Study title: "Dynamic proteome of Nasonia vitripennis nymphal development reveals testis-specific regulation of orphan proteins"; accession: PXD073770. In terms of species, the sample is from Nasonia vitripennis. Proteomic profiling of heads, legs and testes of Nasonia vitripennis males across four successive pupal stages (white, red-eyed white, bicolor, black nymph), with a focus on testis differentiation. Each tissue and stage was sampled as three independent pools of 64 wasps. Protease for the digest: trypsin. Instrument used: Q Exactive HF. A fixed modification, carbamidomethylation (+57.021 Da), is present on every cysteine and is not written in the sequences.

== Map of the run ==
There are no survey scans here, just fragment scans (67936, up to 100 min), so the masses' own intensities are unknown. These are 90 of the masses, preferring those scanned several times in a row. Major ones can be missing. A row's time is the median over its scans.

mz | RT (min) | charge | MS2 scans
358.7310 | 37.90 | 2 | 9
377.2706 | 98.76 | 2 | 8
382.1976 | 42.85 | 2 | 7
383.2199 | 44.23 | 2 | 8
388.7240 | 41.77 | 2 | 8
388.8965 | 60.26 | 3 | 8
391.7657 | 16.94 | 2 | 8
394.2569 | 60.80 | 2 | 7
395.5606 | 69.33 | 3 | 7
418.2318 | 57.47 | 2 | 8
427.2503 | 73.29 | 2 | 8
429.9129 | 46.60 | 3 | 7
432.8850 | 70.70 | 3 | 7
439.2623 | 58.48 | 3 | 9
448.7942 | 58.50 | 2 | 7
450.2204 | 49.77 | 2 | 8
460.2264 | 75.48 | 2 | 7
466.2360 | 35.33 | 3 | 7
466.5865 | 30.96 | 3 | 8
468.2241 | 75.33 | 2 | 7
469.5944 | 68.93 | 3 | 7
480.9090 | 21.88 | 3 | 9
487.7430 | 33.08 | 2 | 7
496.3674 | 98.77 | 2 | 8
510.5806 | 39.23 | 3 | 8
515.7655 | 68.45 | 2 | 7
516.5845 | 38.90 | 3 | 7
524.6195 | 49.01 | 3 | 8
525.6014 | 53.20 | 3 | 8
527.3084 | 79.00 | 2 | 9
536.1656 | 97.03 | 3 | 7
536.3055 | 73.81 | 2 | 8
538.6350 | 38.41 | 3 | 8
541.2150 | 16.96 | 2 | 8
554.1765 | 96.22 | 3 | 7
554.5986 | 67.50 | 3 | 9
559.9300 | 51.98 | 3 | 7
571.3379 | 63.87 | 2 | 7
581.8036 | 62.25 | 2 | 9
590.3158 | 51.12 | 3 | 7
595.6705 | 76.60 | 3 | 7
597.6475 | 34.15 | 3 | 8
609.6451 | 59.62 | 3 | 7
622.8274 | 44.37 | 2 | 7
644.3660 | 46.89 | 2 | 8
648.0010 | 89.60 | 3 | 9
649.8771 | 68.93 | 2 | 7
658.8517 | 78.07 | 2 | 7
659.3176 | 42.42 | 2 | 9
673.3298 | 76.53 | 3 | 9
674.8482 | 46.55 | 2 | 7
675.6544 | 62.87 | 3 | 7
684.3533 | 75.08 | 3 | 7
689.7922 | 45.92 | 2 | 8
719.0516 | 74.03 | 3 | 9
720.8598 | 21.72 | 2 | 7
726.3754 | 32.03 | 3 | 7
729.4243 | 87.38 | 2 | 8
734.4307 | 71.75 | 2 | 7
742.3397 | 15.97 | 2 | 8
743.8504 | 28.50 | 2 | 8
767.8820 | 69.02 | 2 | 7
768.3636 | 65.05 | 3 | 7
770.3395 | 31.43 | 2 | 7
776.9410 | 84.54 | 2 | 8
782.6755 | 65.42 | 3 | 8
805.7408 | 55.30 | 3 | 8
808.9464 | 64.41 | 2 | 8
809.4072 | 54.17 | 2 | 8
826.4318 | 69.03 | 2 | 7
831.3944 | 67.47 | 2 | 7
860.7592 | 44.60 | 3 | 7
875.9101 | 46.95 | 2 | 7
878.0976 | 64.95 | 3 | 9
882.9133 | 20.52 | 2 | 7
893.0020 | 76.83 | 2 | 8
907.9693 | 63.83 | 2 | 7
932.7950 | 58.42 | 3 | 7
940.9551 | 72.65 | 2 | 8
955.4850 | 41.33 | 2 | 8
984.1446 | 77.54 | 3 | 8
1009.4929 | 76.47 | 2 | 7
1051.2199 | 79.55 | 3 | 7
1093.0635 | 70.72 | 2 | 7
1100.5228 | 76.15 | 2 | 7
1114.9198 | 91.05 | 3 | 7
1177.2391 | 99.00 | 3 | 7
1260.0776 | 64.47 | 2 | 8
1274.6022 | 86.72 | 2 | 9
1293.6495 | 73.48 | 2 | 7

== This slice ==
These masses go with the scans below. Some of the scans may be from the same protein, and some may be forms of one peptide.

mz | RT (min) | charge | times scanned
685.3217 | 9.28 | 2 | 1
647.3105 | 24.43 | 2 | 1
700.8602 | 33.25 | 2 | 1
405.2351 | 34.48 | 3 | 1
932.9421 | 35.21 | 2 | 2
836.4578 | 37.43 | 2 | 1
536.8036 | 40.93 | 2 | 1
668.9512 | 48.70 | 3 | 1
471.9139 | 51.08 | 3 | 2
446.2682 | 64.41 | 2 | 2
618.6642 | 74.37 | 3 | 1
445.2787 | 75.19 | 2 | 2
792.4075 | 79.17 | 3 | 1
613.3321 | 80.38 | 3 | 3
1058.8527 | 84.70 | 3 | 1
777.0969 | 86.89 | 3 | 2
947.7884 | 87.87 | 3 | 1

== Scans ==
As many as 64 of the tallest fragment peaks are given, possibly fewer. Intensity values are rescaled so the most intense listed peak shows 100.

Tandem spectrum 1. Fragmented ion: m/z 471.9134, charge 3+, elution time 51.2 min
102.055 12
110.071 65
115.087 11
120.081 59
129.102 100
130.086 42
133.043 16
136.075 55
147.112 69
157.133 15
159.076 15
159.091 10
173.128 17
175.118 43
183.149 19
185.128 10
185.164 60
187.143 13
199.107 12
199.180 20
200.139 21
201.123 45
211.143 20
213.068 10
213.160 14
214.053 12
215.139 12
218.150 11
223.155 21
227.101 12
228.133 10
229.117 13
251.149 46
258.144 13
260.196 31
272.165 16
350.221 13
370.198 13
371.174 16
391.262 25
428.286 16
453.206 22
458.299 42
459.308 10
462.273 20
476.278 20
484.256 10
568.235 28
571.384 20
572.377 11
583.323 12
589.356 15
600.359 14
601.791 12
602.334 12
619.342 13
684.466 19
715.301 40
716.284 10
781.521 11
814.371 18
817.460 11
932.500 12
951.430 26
Ion assignments: 110.071 imm H; 120.081 imm F; 136.075 imm Y; 175.118 y1; 185.164 a2; 213.160 b2; 350.221 b3; 453.206 y3; 568.235 y4; 600.359 b5; 715.301 y5; 814.371 y6; 951.430 y7
Interpretation: VLHLHVFDYDR, firm, 99%

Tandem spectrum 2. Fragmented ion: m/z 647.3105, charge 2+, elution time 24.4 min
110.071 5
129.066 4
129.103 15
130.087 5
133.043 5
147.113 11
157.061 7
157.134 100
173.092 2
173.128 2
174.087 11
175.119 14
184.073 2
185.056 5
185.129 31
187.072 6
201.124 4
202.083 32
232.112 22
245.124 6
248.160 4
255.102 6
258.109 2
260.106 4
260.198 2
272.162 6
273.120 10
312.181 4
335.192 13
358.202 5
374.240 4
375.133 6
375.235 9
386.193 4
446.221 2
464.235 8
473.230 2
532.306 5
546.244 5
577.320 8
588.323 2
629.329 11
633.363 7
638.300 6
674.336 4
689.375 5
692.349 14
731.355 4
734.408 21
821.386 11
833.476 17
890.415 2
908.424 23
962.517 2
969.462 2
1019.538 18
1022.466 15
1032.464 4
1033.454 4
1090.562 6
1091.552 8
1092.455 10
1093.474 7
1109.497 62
Ion assignments: 129.103 y1-H2O; 130.087 y1-NH3; 147.113 y1; 157.134 a2; 173.128 int. IS-CO; 185.129 b2; 201.124 int. IS; 248.160 y2; 272.162 b3; 335.192 y3; 446.221 y4-H2O; 464.235 y4; 473.230 b5; 546.244 y10-H2O^2; 577.320 y5; 638.300 precursor-H2O^2; 674.336 y6-H2O; 692.349 y6; 821.386 y7; 890.415 y8-H2O; 908.424 y8; 1022.466 y9; 1109.497 y10
Interpretation: AISNSEDLESTK, firm, 99%
Likely co-fragmented peptide: NSAGEVTTSANLK/2 at m/z 646.33, with 202.083 b2; 260.198 y2; 273.120 b3; 374.240 y3; 532.306 y5; 734.408 y7; 833.476 y8; 962.517 y9; 1019.538 y10; 1032.464 b11

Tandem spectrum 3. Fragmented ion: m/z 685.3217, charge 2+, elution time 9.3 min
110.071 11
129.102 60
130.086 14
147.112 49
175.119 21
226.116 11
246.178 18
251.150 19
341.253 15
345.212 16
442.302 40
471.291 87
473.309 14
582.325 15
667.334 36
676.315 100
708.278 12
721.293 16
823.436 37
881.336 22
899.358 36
Ion assignments: 110.071 imm H; 129.102 y1-H2O; 130.086 y1-NH3; 147.112 y1; 226.116 int. QP; 246.178 y2; 471.291 y4; 582.325 y5-NH3; 676.315 precursor-H2O^2; 823.436 y7; 881.336 b9-H2O; 899.358 b9
Interpretation: EGSDSASHQPQVK, good, 90%

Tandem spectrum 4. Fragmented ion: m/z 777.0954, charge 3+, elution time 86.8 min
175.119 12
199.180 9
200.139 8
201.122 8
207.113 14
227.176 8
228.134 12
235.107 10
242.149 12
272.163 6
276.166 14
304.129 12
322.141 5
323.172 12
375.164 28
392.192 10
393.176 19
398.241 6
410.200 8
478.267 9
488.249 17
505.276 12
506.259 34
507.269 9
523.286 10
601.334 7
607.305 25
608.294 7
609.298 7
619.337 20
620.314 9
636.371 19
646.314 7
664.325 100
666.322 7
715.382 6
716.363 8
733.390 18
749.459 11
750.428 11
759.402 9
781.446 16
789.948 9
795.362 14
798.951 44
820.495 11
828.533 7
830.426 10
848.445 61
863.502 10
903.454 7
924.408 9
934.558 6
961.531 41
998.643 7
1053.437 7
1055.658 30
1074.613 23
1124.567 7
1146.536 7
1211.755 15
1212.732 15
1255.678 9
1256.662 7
Ion assignments: 175.119 y1; 199.180 int. II-CO; 200.139 int. IN-CO; 201.122 int. SI; 207.113 a2; 227.176 int. II; 228.134 int. IN; 235.107 b2; 276.166 y2; 304.129 b3-H2O; 322.141 b3; 323.172 int. PPQ; 375.164 b4-H2O; 393.176 b4; 410.200 int. PPQS; 478.267 a5; 488.249 b5-H2O; 506.259 b5; 523.286 int. PPQSI; 601.334 b6-H2O; 607.305 y5; 619.337 b6; 636.371 int. PPQSII; 646.314 y6-H2O; 664.325 y6; 715.382 b7-H2O; 716.363 b7-NH3; 733.390 b7; 750.428 y14^2; 759.402 y7-H2O; 789.948 y15-H2O^2; 798.951 y15^2; 848.445 y8; 961.531 y9; 1074.613 y10; 1124.567 b11-H2O
Interpretation: SFSAIINPPQSIILAIGTTETR, firm, 99%
Likely co-fragmented peptide: IGAVGVGGLSGLILGLR/2 at m/z 776.48, with 242.149 b3; 398.241 b5; 828.533 y8; 1055.658 y11

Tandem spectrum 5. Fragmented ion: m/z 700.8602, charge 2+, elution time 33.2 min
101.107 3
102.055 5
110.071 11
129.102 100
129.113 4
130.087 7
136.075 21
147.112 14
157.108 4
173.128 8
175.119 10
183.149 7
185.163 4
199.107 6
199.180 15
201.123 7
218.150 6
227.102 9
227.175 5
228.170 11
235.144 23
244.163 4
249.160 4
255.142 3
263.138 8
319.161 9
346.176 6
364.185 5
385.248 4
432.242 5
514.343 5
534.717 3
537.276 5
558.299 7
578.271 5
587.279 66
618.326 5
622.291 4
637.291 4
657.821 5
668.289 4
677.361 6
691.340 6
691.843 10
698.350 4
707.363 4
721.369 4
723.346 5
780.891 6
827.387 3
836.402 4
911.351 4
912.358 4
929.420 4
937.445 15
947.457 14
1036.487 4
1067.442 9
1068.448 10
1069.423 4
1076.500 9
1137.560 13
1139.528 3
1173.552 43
Ion assignments: 101.107 a1; 102.055 imm E; 129.102 y1-H2O; 130.087 y1-NH3; 147.112 y1; 228.170 b2; 319.161 y3; 432.242 y4; 578.271 y11-H2O^2; 587.279 y11^2; 618.326 y5; 947.457 y9; 1076.500 y10; 1173.552 y11
Interpretation: KVPEGNSAWLGDK, firm, 99%

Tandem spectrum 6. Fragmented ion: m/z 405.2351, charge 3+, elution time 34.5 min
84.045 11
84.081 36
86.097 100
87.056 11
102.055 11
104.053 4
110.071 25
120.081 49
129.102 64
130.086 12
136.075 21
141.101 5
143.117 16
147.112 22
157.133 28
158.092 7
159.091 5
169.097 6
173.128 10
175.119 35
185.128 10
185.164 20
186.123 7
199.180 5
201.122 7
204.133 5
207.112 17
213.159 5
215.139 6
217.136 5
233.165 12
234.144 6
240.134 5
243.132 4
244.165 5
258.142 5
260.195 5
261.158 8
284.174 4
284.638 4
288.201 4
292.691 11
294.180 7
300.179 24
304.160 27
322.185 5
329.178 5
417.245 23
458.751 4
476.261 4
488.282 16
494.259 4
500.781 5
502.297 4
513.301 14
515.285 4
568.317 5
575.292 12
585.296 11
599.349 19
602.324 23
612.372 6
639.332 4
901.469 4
Ion assignments: 84.045 imm E-H2O; 84.081 imm K-NH3; 86.097 imm L/I; 87.056 imm N; 102.055 imm E; 157.133 a2; 158.092 y1-NH3; 175.119 y1; 185.128 b2; 304.160 y2; 329.178 int. KEA; 417.245 y3; 488.282 y4; 513.301 b5; 515.285 y9^2; 585.296 y5-NH3; 602.324 y5; 612.372 b6; 901.469 y8
Interpretation: ALKEAVNALER, firm, 99%

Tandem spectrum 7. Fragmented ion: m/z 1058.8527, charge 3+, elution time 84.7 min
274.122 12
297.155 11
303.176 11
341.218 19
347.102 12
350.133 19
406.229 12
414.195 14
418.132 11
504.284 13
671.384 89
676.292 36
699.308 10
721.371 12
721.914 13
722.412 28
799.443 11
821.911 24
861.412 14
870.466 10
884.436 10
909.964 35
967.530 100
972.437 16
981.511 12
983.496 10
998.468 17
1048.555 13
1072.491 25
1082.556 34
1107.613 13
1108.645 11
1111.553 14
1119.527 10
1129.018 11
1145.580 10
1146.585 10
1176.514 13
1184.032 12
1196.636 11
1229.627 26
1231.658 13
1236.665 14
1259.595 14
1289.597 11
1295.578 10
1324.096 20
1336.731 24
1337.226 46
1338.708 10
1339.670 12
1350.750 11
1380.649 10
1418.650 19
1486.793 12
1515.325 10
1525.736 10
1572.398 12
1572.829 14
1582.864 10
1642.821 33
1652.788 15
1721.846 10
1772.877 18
Ion assignments: 274.122 b3; 297.155 int. PAQ; 303.176 y2; 414.195 int. PSTQ; 671.384 y6; 676.292 int. PSTQFD; 799.443 y7; 821.911 y15^2; 861.412 b8; 870.466 y8; 967.530 y9; 972.437 b9-H2O; 1082.556 y10; 1176.514 b11; 1229.627 y11; 1289.597 b12; 1339.670 y12-H2O; 1418.650 b13; 1642.821 y15
Interpretation: AAMFPETLEEGIEIPSTQFDPAQPTAVQR via the M+1 peak, good, 90%

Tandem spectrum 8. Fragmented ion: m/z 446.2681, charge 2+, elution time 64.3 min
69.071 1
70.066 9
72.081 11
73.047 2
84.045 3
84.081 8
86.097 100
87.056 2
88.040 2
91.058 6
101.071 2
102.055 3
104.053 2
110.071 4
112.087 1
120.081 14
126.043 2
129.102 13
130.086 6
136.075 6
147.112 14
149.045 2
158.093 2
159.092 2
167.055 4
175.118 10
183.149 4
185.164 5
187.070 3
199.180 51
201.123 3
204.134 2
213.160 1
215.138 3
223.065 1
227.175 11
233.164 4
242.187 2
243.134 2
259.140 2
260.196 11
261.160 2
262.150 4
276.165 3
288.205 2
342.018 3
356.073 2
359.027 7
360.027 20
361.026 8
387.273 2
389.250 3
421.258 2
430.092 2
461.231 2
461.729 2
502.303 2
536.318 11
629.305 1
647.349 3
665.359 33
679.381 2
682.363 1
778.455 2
Ion assignments: 84.045 imm E-H2O; 86.097 imm L/I; 102.055 imm E; 112.087 imm R-NH3; 120.081 imm F; 158.093 y1-NH3; 175.118 y1; 199.180 a2; 215.138 int. LT; 227.175 b2; 233.164 int. FL-CO; 243.134 int. IE; 259.140 y2-NH3; 261.160 int. FL; 276.165 y2; 389.250 y3; 536.318 y4; 647.349 y5-H2O; 665.359 y5
Interpretation: LIEFLTR, good, 95%

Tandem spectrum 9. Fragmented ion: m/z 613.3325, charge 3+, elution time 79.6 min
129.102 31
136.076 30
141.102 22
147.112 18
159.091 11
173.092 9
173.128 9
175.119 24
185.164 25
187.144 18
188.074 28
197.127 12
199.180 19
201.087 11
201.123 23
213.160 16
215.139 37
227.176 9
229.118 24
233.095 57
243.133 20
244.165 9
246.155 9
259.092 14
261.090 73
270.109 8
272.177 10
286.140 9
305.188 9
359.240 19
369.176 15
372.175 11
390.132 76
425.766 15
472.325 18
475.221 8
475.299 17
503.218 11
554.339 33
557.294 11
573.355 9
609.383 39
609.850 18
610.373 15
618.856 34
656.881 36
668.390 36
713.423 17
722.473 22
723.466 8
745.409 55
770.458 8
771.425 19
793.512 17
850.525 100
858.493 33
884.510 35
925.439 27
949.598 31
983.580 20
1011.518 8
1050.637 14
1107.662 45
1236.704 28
Ion assignments: 173.128 int. TV-CO; 175.119 y1; 185.164 int. IV-CO; 199.180 int. IL-CO; 201.123 int. TV; 213.160 int. IV; 215.139 int. EI-CO; 227.176 int. IL; 229.118 int. VE; 233.095 a2; 243.133 int. EI; 246.155 y2; 259.092 int. EE; 261.090 b2; 286.140 int. VEG; 359.240 y3; 372.175 int. EEI; 390.132 b3; 425.766 y8^2; 472.325 y4; 475.221 a4; 475.299 y9^2; 503.218 b4; 554.339 y11^2; 609.383 y5; 609.850 y12-H2O^2; 618.856 y12^2; 668.390 y13^2; 722.473 y6; 850.525 y8; 949.598 y9; 1050.637 y10; 1107.662 y11; 1236.704 y12
Interpretation: MEEIVEGTVGALHILAR, firm, 99%

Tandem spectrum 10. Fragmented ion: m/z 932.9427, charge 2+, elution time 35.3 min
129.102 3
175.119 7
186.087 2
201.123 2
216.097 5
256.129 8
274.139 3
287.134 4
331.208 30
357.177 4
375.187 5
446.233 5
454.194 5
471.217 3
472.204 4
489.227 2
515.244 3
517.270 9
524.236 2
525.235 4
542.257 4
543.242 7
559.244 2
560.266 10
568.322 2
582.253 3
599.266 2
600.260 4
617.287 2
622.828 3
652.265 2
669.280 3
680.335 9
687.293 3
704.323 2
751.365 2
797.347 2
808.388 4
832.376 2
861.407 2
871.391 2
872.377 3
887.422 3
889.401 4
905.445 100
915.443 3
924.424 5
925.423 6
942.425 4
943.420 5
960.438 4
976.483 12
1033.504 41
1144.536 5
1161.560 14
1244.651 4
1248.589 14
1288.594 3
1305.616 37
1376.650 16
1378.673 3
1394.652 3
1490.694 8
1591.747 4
Ion assignments: 175.119 y1; 186.087 int. NA; 201.123 int. VT; 216.097 int. TN; 256.129 b3-H2O; 274.139 b3; 287.134 int. TNA; 331.208 y3; 357.177 b4-H2O; 375.187 b4; 446.233 y4; 471.217 b5-H2O; 472.204 b5-NH3; 489.227 b5; 517.270 y5; 542.257 b6-H2O; 543.242 b6-NH3; 560.266 b6; 600.260 b7-NH3; 617.287 b7; 680.335 y6; 687.293 b8-NH3; 704.323 b8; 751.365 y7; 808.388 y8; 832.376 b9; 861.407 a10; 871.391 b10-H2O; 872.377 b10-NH3; 889.401 b10; 905.445 y9; 924.424 precursor-NH3^2; 942.425 b11-H2O; 943.420 b11-H2O 13C; 960.438 b11; 976.483 y10; 1033.504 y11; 1144.536 y12-NH3; 1161.560 y12; 1248.589 y13; 1288.594 y14-NH3; 1305.616 y14; 1376.650 y15; 1490.694 y16; 1591.747 y17
Interpretation: SSVTNAGSQGAPGAYADGVR, firm, 99%

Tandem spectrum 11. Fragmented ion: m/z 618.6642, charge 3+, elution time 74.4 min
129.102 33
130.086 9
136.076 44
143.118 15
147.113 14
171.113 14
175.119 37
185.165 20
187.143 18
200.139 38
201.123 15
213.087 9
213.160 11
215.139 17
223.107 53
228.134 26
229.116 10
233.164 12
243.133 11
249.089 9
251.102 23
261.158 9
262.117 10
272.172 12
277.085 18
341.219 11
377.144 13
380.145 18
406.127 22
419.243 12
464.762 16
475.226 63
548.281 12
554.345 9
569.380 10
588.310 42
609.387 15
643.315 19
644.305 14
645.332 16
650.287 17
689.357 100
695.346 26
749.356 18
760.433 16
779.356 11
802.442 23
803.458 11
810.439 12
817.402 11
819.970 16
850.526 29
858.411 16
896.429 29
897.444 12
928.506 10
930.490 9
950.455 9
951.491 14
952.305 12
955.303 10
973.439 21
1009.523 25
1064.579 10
Against scan 9, this peptide measures about 16.00 Da heavier. The peaks in common include scan 9's y1, y5 and y8. Shifted by that mass: scan 9's b2 to 277.085, b3 to 406.127.
Ion assignments: 175.119 y1; 213.087 b2-CH4SO; 249.089 a2; 277.085 b2; 406.127 b3; 609.387 y5; 850.526 y8
Interpretation: M(ox)EEIVEGTVGALHILAR, good, 90%

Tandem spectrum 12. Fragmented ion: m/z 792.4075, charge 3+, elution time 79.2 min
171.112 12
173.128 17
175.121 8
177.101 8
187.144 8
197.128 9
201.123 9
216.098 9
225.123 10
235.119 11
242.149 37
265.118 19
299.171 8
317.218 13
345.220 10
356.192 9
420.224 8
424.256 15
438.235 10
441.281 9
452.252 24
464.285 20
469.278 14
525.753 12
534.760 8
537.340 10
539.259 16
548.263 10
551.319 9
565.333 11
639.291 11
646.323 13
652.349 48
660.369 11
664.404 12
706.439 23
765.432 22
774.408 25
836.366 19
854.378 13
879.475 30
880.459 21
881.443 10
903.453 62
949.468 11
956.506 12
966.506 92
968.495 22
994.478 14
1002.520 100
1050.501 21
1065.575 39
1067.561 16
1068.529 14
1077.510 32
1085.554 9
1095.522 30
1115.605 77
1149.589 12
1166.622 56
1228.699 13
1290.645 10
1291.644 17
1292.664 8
Ion assignments: 171.112 int. LG; 173.128 int. TV-CO; 201.123 int. TV; 216.098 int. GGT; 225.123 b2-NH3; 235.119 int. PH; 242.149 b2; 317.218 y3; 464.285 y4; 539.259 b10-H2O^2; 548.263 b10^2; 639.291 int. PHEFQ; 646.323 b12-H2O^2; 652.349 y6; 765.432 y7; 879.475 y8; 881.443 b17-H2O^2; 966.506 y9; 994.478 b9; 1065.575 y10; 1077.510 b10-H2O; 1095.522 b10; 1149.589 y11-NH3; 1166.622 y11; 1291.644 b12-H2O
Interpretation: LQPHEFQGGTITVSNLGMFGIK via the M+1 peak, firm, 99%

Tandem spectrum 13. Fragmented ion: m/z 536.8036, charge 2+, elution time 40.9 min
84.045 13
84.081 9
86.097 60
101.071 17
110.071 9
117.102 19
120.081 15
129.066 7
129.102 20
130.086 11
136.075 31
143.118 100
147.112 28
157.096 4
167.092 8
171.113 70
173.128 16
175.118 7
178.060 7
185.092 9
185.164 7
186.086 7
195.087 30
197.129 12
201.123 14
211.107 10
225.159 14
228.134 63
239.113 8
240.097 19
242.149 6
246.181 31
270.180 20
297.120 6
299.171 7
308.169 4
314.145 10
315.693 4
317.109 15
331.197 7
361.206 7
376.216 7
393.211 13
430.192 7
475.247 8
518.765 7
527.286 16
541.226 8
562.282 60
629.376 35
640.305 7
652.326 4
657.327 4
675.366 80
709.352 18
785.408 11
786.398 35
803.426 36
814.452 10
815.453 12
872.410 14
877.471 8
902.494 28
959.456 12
Ion assignments: 84.045 imm Q-NH3; 84.081 imm K-NH3; 86.097 imm L/I; 101.071 imm Q; 129.102 y1-H2O; 130.086 y1-NH3; 143.118 a2; 147.112 y1; 171.113 b2; 173.128 int. IS-CO; 201.123 int. IS; 228.134 int. VQ; 242.149 int. QI; 246.181 y2; 270.180 b3; 317.109 int. SND; 361.206 y3; 393.211 y7-H2O^2; 430.192 int. ISND; 475.247 y4; 562.282 y5; 675.366 y6; 785.408 y7-H2O; 786.398 y7-NH3; 803.426 y7; 902.494 y8
Interpretation: GIVQISNDVK, firm, 99%

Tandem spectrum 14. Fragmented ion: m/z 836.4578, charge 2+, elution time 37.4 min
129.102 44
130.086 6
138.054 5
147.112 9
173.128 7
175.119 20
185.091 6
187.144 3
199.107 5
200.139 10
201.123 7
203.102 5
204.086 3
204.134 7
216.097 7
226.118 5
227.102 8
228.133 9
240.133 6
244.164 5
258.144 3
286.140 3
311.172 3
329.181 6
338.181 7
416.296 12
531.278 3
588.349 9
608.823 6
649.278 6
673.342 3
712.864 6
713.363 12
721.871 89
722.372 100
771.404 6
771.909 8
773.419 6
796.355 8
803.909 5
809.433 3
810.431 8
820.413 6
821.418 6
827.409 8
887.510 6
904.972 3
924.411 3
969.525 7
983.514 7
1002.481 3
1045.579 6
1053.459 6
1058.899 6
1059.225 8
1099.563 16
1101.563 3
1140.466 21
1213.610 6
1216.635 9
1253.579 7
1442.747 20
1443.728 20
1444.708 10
Ion assignments: 175.119 y1; 286.140 int. LGD; 416.296 y3; 588.349 y5; 608.823 y11^2; 673.342 y12^2; 712.864 y13-H2O^2; 713.363 y13-NH3^2; 721.871 y13^2; 722.372 y13^2 13C; 771.404 y14^2; 771.909 y14^2 13C; 887.510 y7; 1045.579 y9; 1216.635 y11; 1442.747 y13
Interpretation: KVPEGNSAWLGDKIR via the M+2 peak, firm, 99%

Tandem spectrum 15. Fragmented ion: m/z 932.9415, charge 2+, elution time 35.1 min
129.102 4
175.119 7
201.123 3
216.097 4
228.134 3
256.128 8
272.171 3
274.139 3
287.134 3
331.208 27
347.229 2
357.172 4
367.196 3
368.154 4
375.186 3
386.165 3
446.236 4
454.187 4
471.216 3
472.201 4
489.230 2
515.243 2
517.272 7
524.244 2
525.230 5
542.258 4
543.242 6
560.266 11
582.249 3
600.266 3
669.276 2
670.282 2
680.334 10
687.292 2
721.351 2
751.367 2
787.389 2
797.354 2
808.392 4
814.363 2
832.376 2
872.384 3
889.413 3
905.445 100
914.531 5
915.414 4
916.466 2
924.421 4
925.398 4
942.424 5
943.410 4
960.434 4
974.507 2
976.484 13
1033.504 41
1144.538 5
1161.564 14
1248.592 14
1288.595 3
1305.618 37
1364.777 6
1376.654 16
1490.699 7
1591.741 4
The same precursor as scan 10 and at about the same time. The peaks in common include that scan's y10, y11, y12, y13, y14, y15, y16 and y17.
Ion assignments: 175.119 y1; 201.123 int. VT; 216.097 int. TN; 256.128 b3-H2O; 274.139 b3; 287.134 int. TNA; 331.208 y3; 357.172 b4-H2O; 375.186 b4; 446.236 y4; 471.216 b5-H2O; 472.201 b5-NH3; 489.230 b5; 517.272 y5; 542.258 b6-H2O; 543.242 b6-NH3; 560.266 b6; 600.266 b7-NH3; 680.334 y6; 687.292 b8-NH3; 751.367 y7; 808.392 y8; 814.363 b9-H2O; 832.376 b9; 905.445 y9; 924.421 precursor-NH3^2; 942.424 b11-H2O; 943.410 b11-NH3; 960.434 b11; 976.484 y10; 1033.504 y11; 1144.538 y12-NH3; 1161.564 y12; 1248.592 y13; 1288.595 y14-NH3; 1305.618 y14; 1376.654 y15; 1490.699 y16; 1591.741 y17
Interpretation: SSVTNAGSQGAPGAYADGVR, firm, 99%

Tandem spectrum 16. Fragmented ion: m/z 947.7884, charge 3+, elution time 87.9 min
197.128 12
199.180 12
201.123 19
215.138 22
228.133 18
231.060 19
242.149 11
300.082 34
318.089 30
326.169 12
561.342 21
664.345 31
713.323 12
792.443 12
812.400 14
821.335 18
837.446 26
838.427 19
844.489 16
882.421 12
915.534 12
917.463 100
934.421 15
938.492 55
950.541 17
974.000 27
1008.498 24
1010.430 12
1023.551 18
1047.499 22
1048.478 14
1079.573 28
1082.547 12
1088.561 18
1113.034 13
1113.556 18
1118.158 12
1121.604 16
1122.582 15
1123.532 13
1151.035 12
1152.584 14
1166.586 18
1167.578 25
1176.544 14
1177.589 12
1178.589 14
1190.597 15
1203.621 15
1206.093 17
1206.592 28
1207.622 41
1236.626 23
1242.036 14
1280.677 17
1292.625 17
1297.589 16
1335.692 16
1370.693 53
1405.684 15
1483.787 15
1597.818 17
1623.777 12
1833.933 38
Ion assignments: 231.060 b2; 300.082 b3-H2O; 318.089 b3; 664.345 y5; 792.443 y6; 812.400 y13^2; 917.463 y15^2; 974.000 y16^2; 1008.498 y8; 1121.604 y9; 1177.589 y19^2; 1206.093 y20^2; 1206.592 y20^2 13C; 1236.626 y10; 1335.692 y11; 1623.777 y13; 1833.933 y15
Interpretation: DDSIGEMFLPLCQVDLSEKPSFWK, firm, 99%

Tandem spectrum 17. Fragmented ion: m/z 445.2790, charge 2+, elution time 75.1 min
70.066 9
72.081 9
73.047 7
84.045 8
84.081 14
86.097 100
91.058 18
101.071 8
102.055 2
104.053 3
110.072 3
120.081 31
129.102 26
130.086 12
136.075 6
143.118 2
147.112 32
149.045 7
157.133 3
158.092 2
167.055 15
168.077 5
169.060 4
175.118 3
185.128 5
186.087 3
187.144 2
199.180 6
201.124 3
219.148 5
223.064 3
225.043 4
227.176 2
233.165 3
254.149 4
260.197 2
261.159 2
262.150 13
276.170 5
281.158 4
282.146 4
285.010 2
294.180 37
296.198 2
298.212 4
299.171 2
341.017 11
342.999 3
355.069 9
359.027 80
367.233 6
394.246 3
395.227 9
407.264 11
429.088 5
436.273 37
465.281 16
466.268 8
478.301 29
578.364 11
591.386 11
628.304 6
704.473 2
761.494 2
Ion assignments: 84.045 imm Q-NH3; 84.081 imm K-NH3; 86.097 imm L/I; 101.071 a1; 120.081 imm F; 129.102 y1-H2O; 130.086 y1-NH3; 147.112 y1; 157.133 int. LA-CO; 158.092 a2; 168.077 b2-H2O; 169.060 b2-NH3; 185.128 int. LA; 186.087 b2; 199.180 int. LL-CO; 227.176 int. LL; 233.165 int. IF-CO; 261.159 int. IF; 276.170 y2-H2O; 281.158 b3-H2O; 282.146 b3-NH3; 294.180 y2; 296.198 y5^2; 298.212 int. LLA; 299.171 b3; 394.246 b4-H2O; 395.227 b4-NH3; 407.264 y3; 436.273 precursor-H2O^2; 465.281 b5-H2O; 466.268 b5-NH3; 478.301 y4; 578.364 b6-H2O; 591.386 y5; 704.473 y6; 761.494 y7
Interpretation: QGLLAIFK, firm, 99%

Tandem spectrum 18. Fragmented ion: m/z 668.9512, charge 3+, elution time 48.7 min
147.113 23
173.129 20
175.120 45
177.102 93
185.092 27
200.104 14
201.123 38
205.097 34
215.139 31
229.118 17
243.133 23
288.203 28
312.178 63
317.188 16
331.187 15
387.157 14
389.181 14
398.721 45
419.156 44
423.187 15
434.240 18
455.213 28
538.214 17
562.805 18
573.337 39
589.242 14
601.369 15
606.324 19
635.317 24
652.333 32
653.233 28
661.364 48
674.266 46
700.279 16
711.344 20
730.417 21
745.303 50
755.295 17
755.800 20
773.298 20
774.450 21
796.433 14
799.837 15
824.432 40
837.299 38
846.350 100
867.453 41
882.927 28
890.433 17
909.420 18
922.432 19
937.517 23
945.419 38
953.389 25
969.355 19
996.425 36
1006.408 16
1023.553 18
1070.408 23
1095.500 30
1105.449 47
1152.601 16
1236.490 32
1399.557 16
Ion assignments: 175.120 y1; 177.102 a2; 205.097 b2; 312.178 y2; 389.181 b4-H2O; 674.266 y5; 700.279 y11^2; 745.303 y6; 755.800 y12-NH3^2; 846.350 y7; 945.419 y8; 1105.449 y9; 1236.490 y10; 1399.557 y11
Interpretation: GFTTAQYMCVTASCDHR, firm, 99%

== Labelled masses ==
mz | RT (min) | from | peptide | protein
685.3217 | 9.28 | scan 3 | EGSDSASHQPQVK | C2 domain-containing protein (A0A7M7PX04)
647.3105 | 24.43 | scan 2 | AISNSEDLESTK | Armadillo segment polarity protein (A0A7M7QX19)
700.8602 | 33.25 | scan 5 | KVPEGNSAWLGDK | Acetyltransferase component of pyruvate dehydrogenase complex (A0A7M7QK68)
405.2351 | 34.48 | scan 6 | ALKEAVNALER | Protein Mo25 (A0A7M7HEY4)
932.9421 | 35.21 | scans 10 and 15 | SSVTNAGSQGAPGAYADGVR | Armadillo segment polarity protein (A0A7M7QX19)
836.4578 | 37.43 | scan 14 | KVPEGNSAWLGDKIR via the M+2 peak | Acetyltransferase component of pyruvate dehydrogenase complex (A0A7M7QK68)
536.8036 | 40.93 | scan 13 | GIVQISNDVK | Acetyltransferase component of pyruvate dehydrogenase complex (A0A7M7QK68)
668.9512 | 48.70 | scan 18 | GFTTAQYMCVTASCDHR | Acetyltransferase component of pyruvate dehydrogenase complex (A0A7M7QK68)
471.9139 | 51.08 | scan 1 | VLHLHVFDYDR | C2 domain-containing protein (A0A7M7PX04)
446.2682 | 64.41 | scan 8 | LIEFLTR | Protein Mo25 (A0A7M7HEY4)
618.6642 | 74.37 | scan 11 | M(ox)EEIVEGTVGALHILAR | Armadillo segment polarity protein (A0A7M7QX19)
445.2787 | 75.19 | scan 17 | QGLLAIFK | Armadillo segment polarity protein (A0A7M7QX19)
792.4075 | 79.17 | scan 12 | LQPHEFQGGTITVSNLGMFGIK via the M+1 peak | Acetyltransferase component of pyruvate dehydrogenase complex (A0A7M7QK68)
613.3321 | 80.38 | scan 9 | MEEIVEGTVGALHILAR | Armadillo segment polarity protein (A0A7M7QX19)
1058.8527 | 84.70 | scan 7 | AAMFPETLEEGIEIPSTQFDPAQPTAVQR via the M+1 peak | Armadillo segment polarity protein (A0A7M7QX19)
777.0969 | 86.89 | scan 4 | SFSAIINPPQSIILAIGTTETR | Acetyltransferase component of pyruvate dehydrogenase complex (A0A7M7QK68)
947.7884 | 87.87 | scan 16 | DDSIGEMFLPLCQVDLSEKPSFWK | C2 domain-containing protein (A0A7M7PX04)

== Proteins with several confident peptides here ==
- Scans 1, 3 and 16: 3 peptides of C2 domain-containing protein (A0A7M7PX04). These scans cover residues 85-97, 362-372 and 376-399 of its 548 residues.
- Scans 2, 7, 9, 10, 11, 15 and 17: 5 peptides of Armadillo segment polarity protein (100119214, A0A7M7QX19). These scans cover residues 113-141, 218-229, 243-250 and 569-605 of its 818 residues.
- Scans 4, 5, 12, 13, 14 and 18: 6 peptides of Acetyltransferase component of pyruvate dehydrogenase complex (100122952, A0A7M7QK68). These scans cover residues 332-346, 375-384, 395-438 and 447-463 of its 489 residues.
- Scans 6 and 8: 2 peptides of Protein Mo25 (100122951, A0A7M7HEY4). These scans cover residues 46-56 and 328-334 of its 365 residues.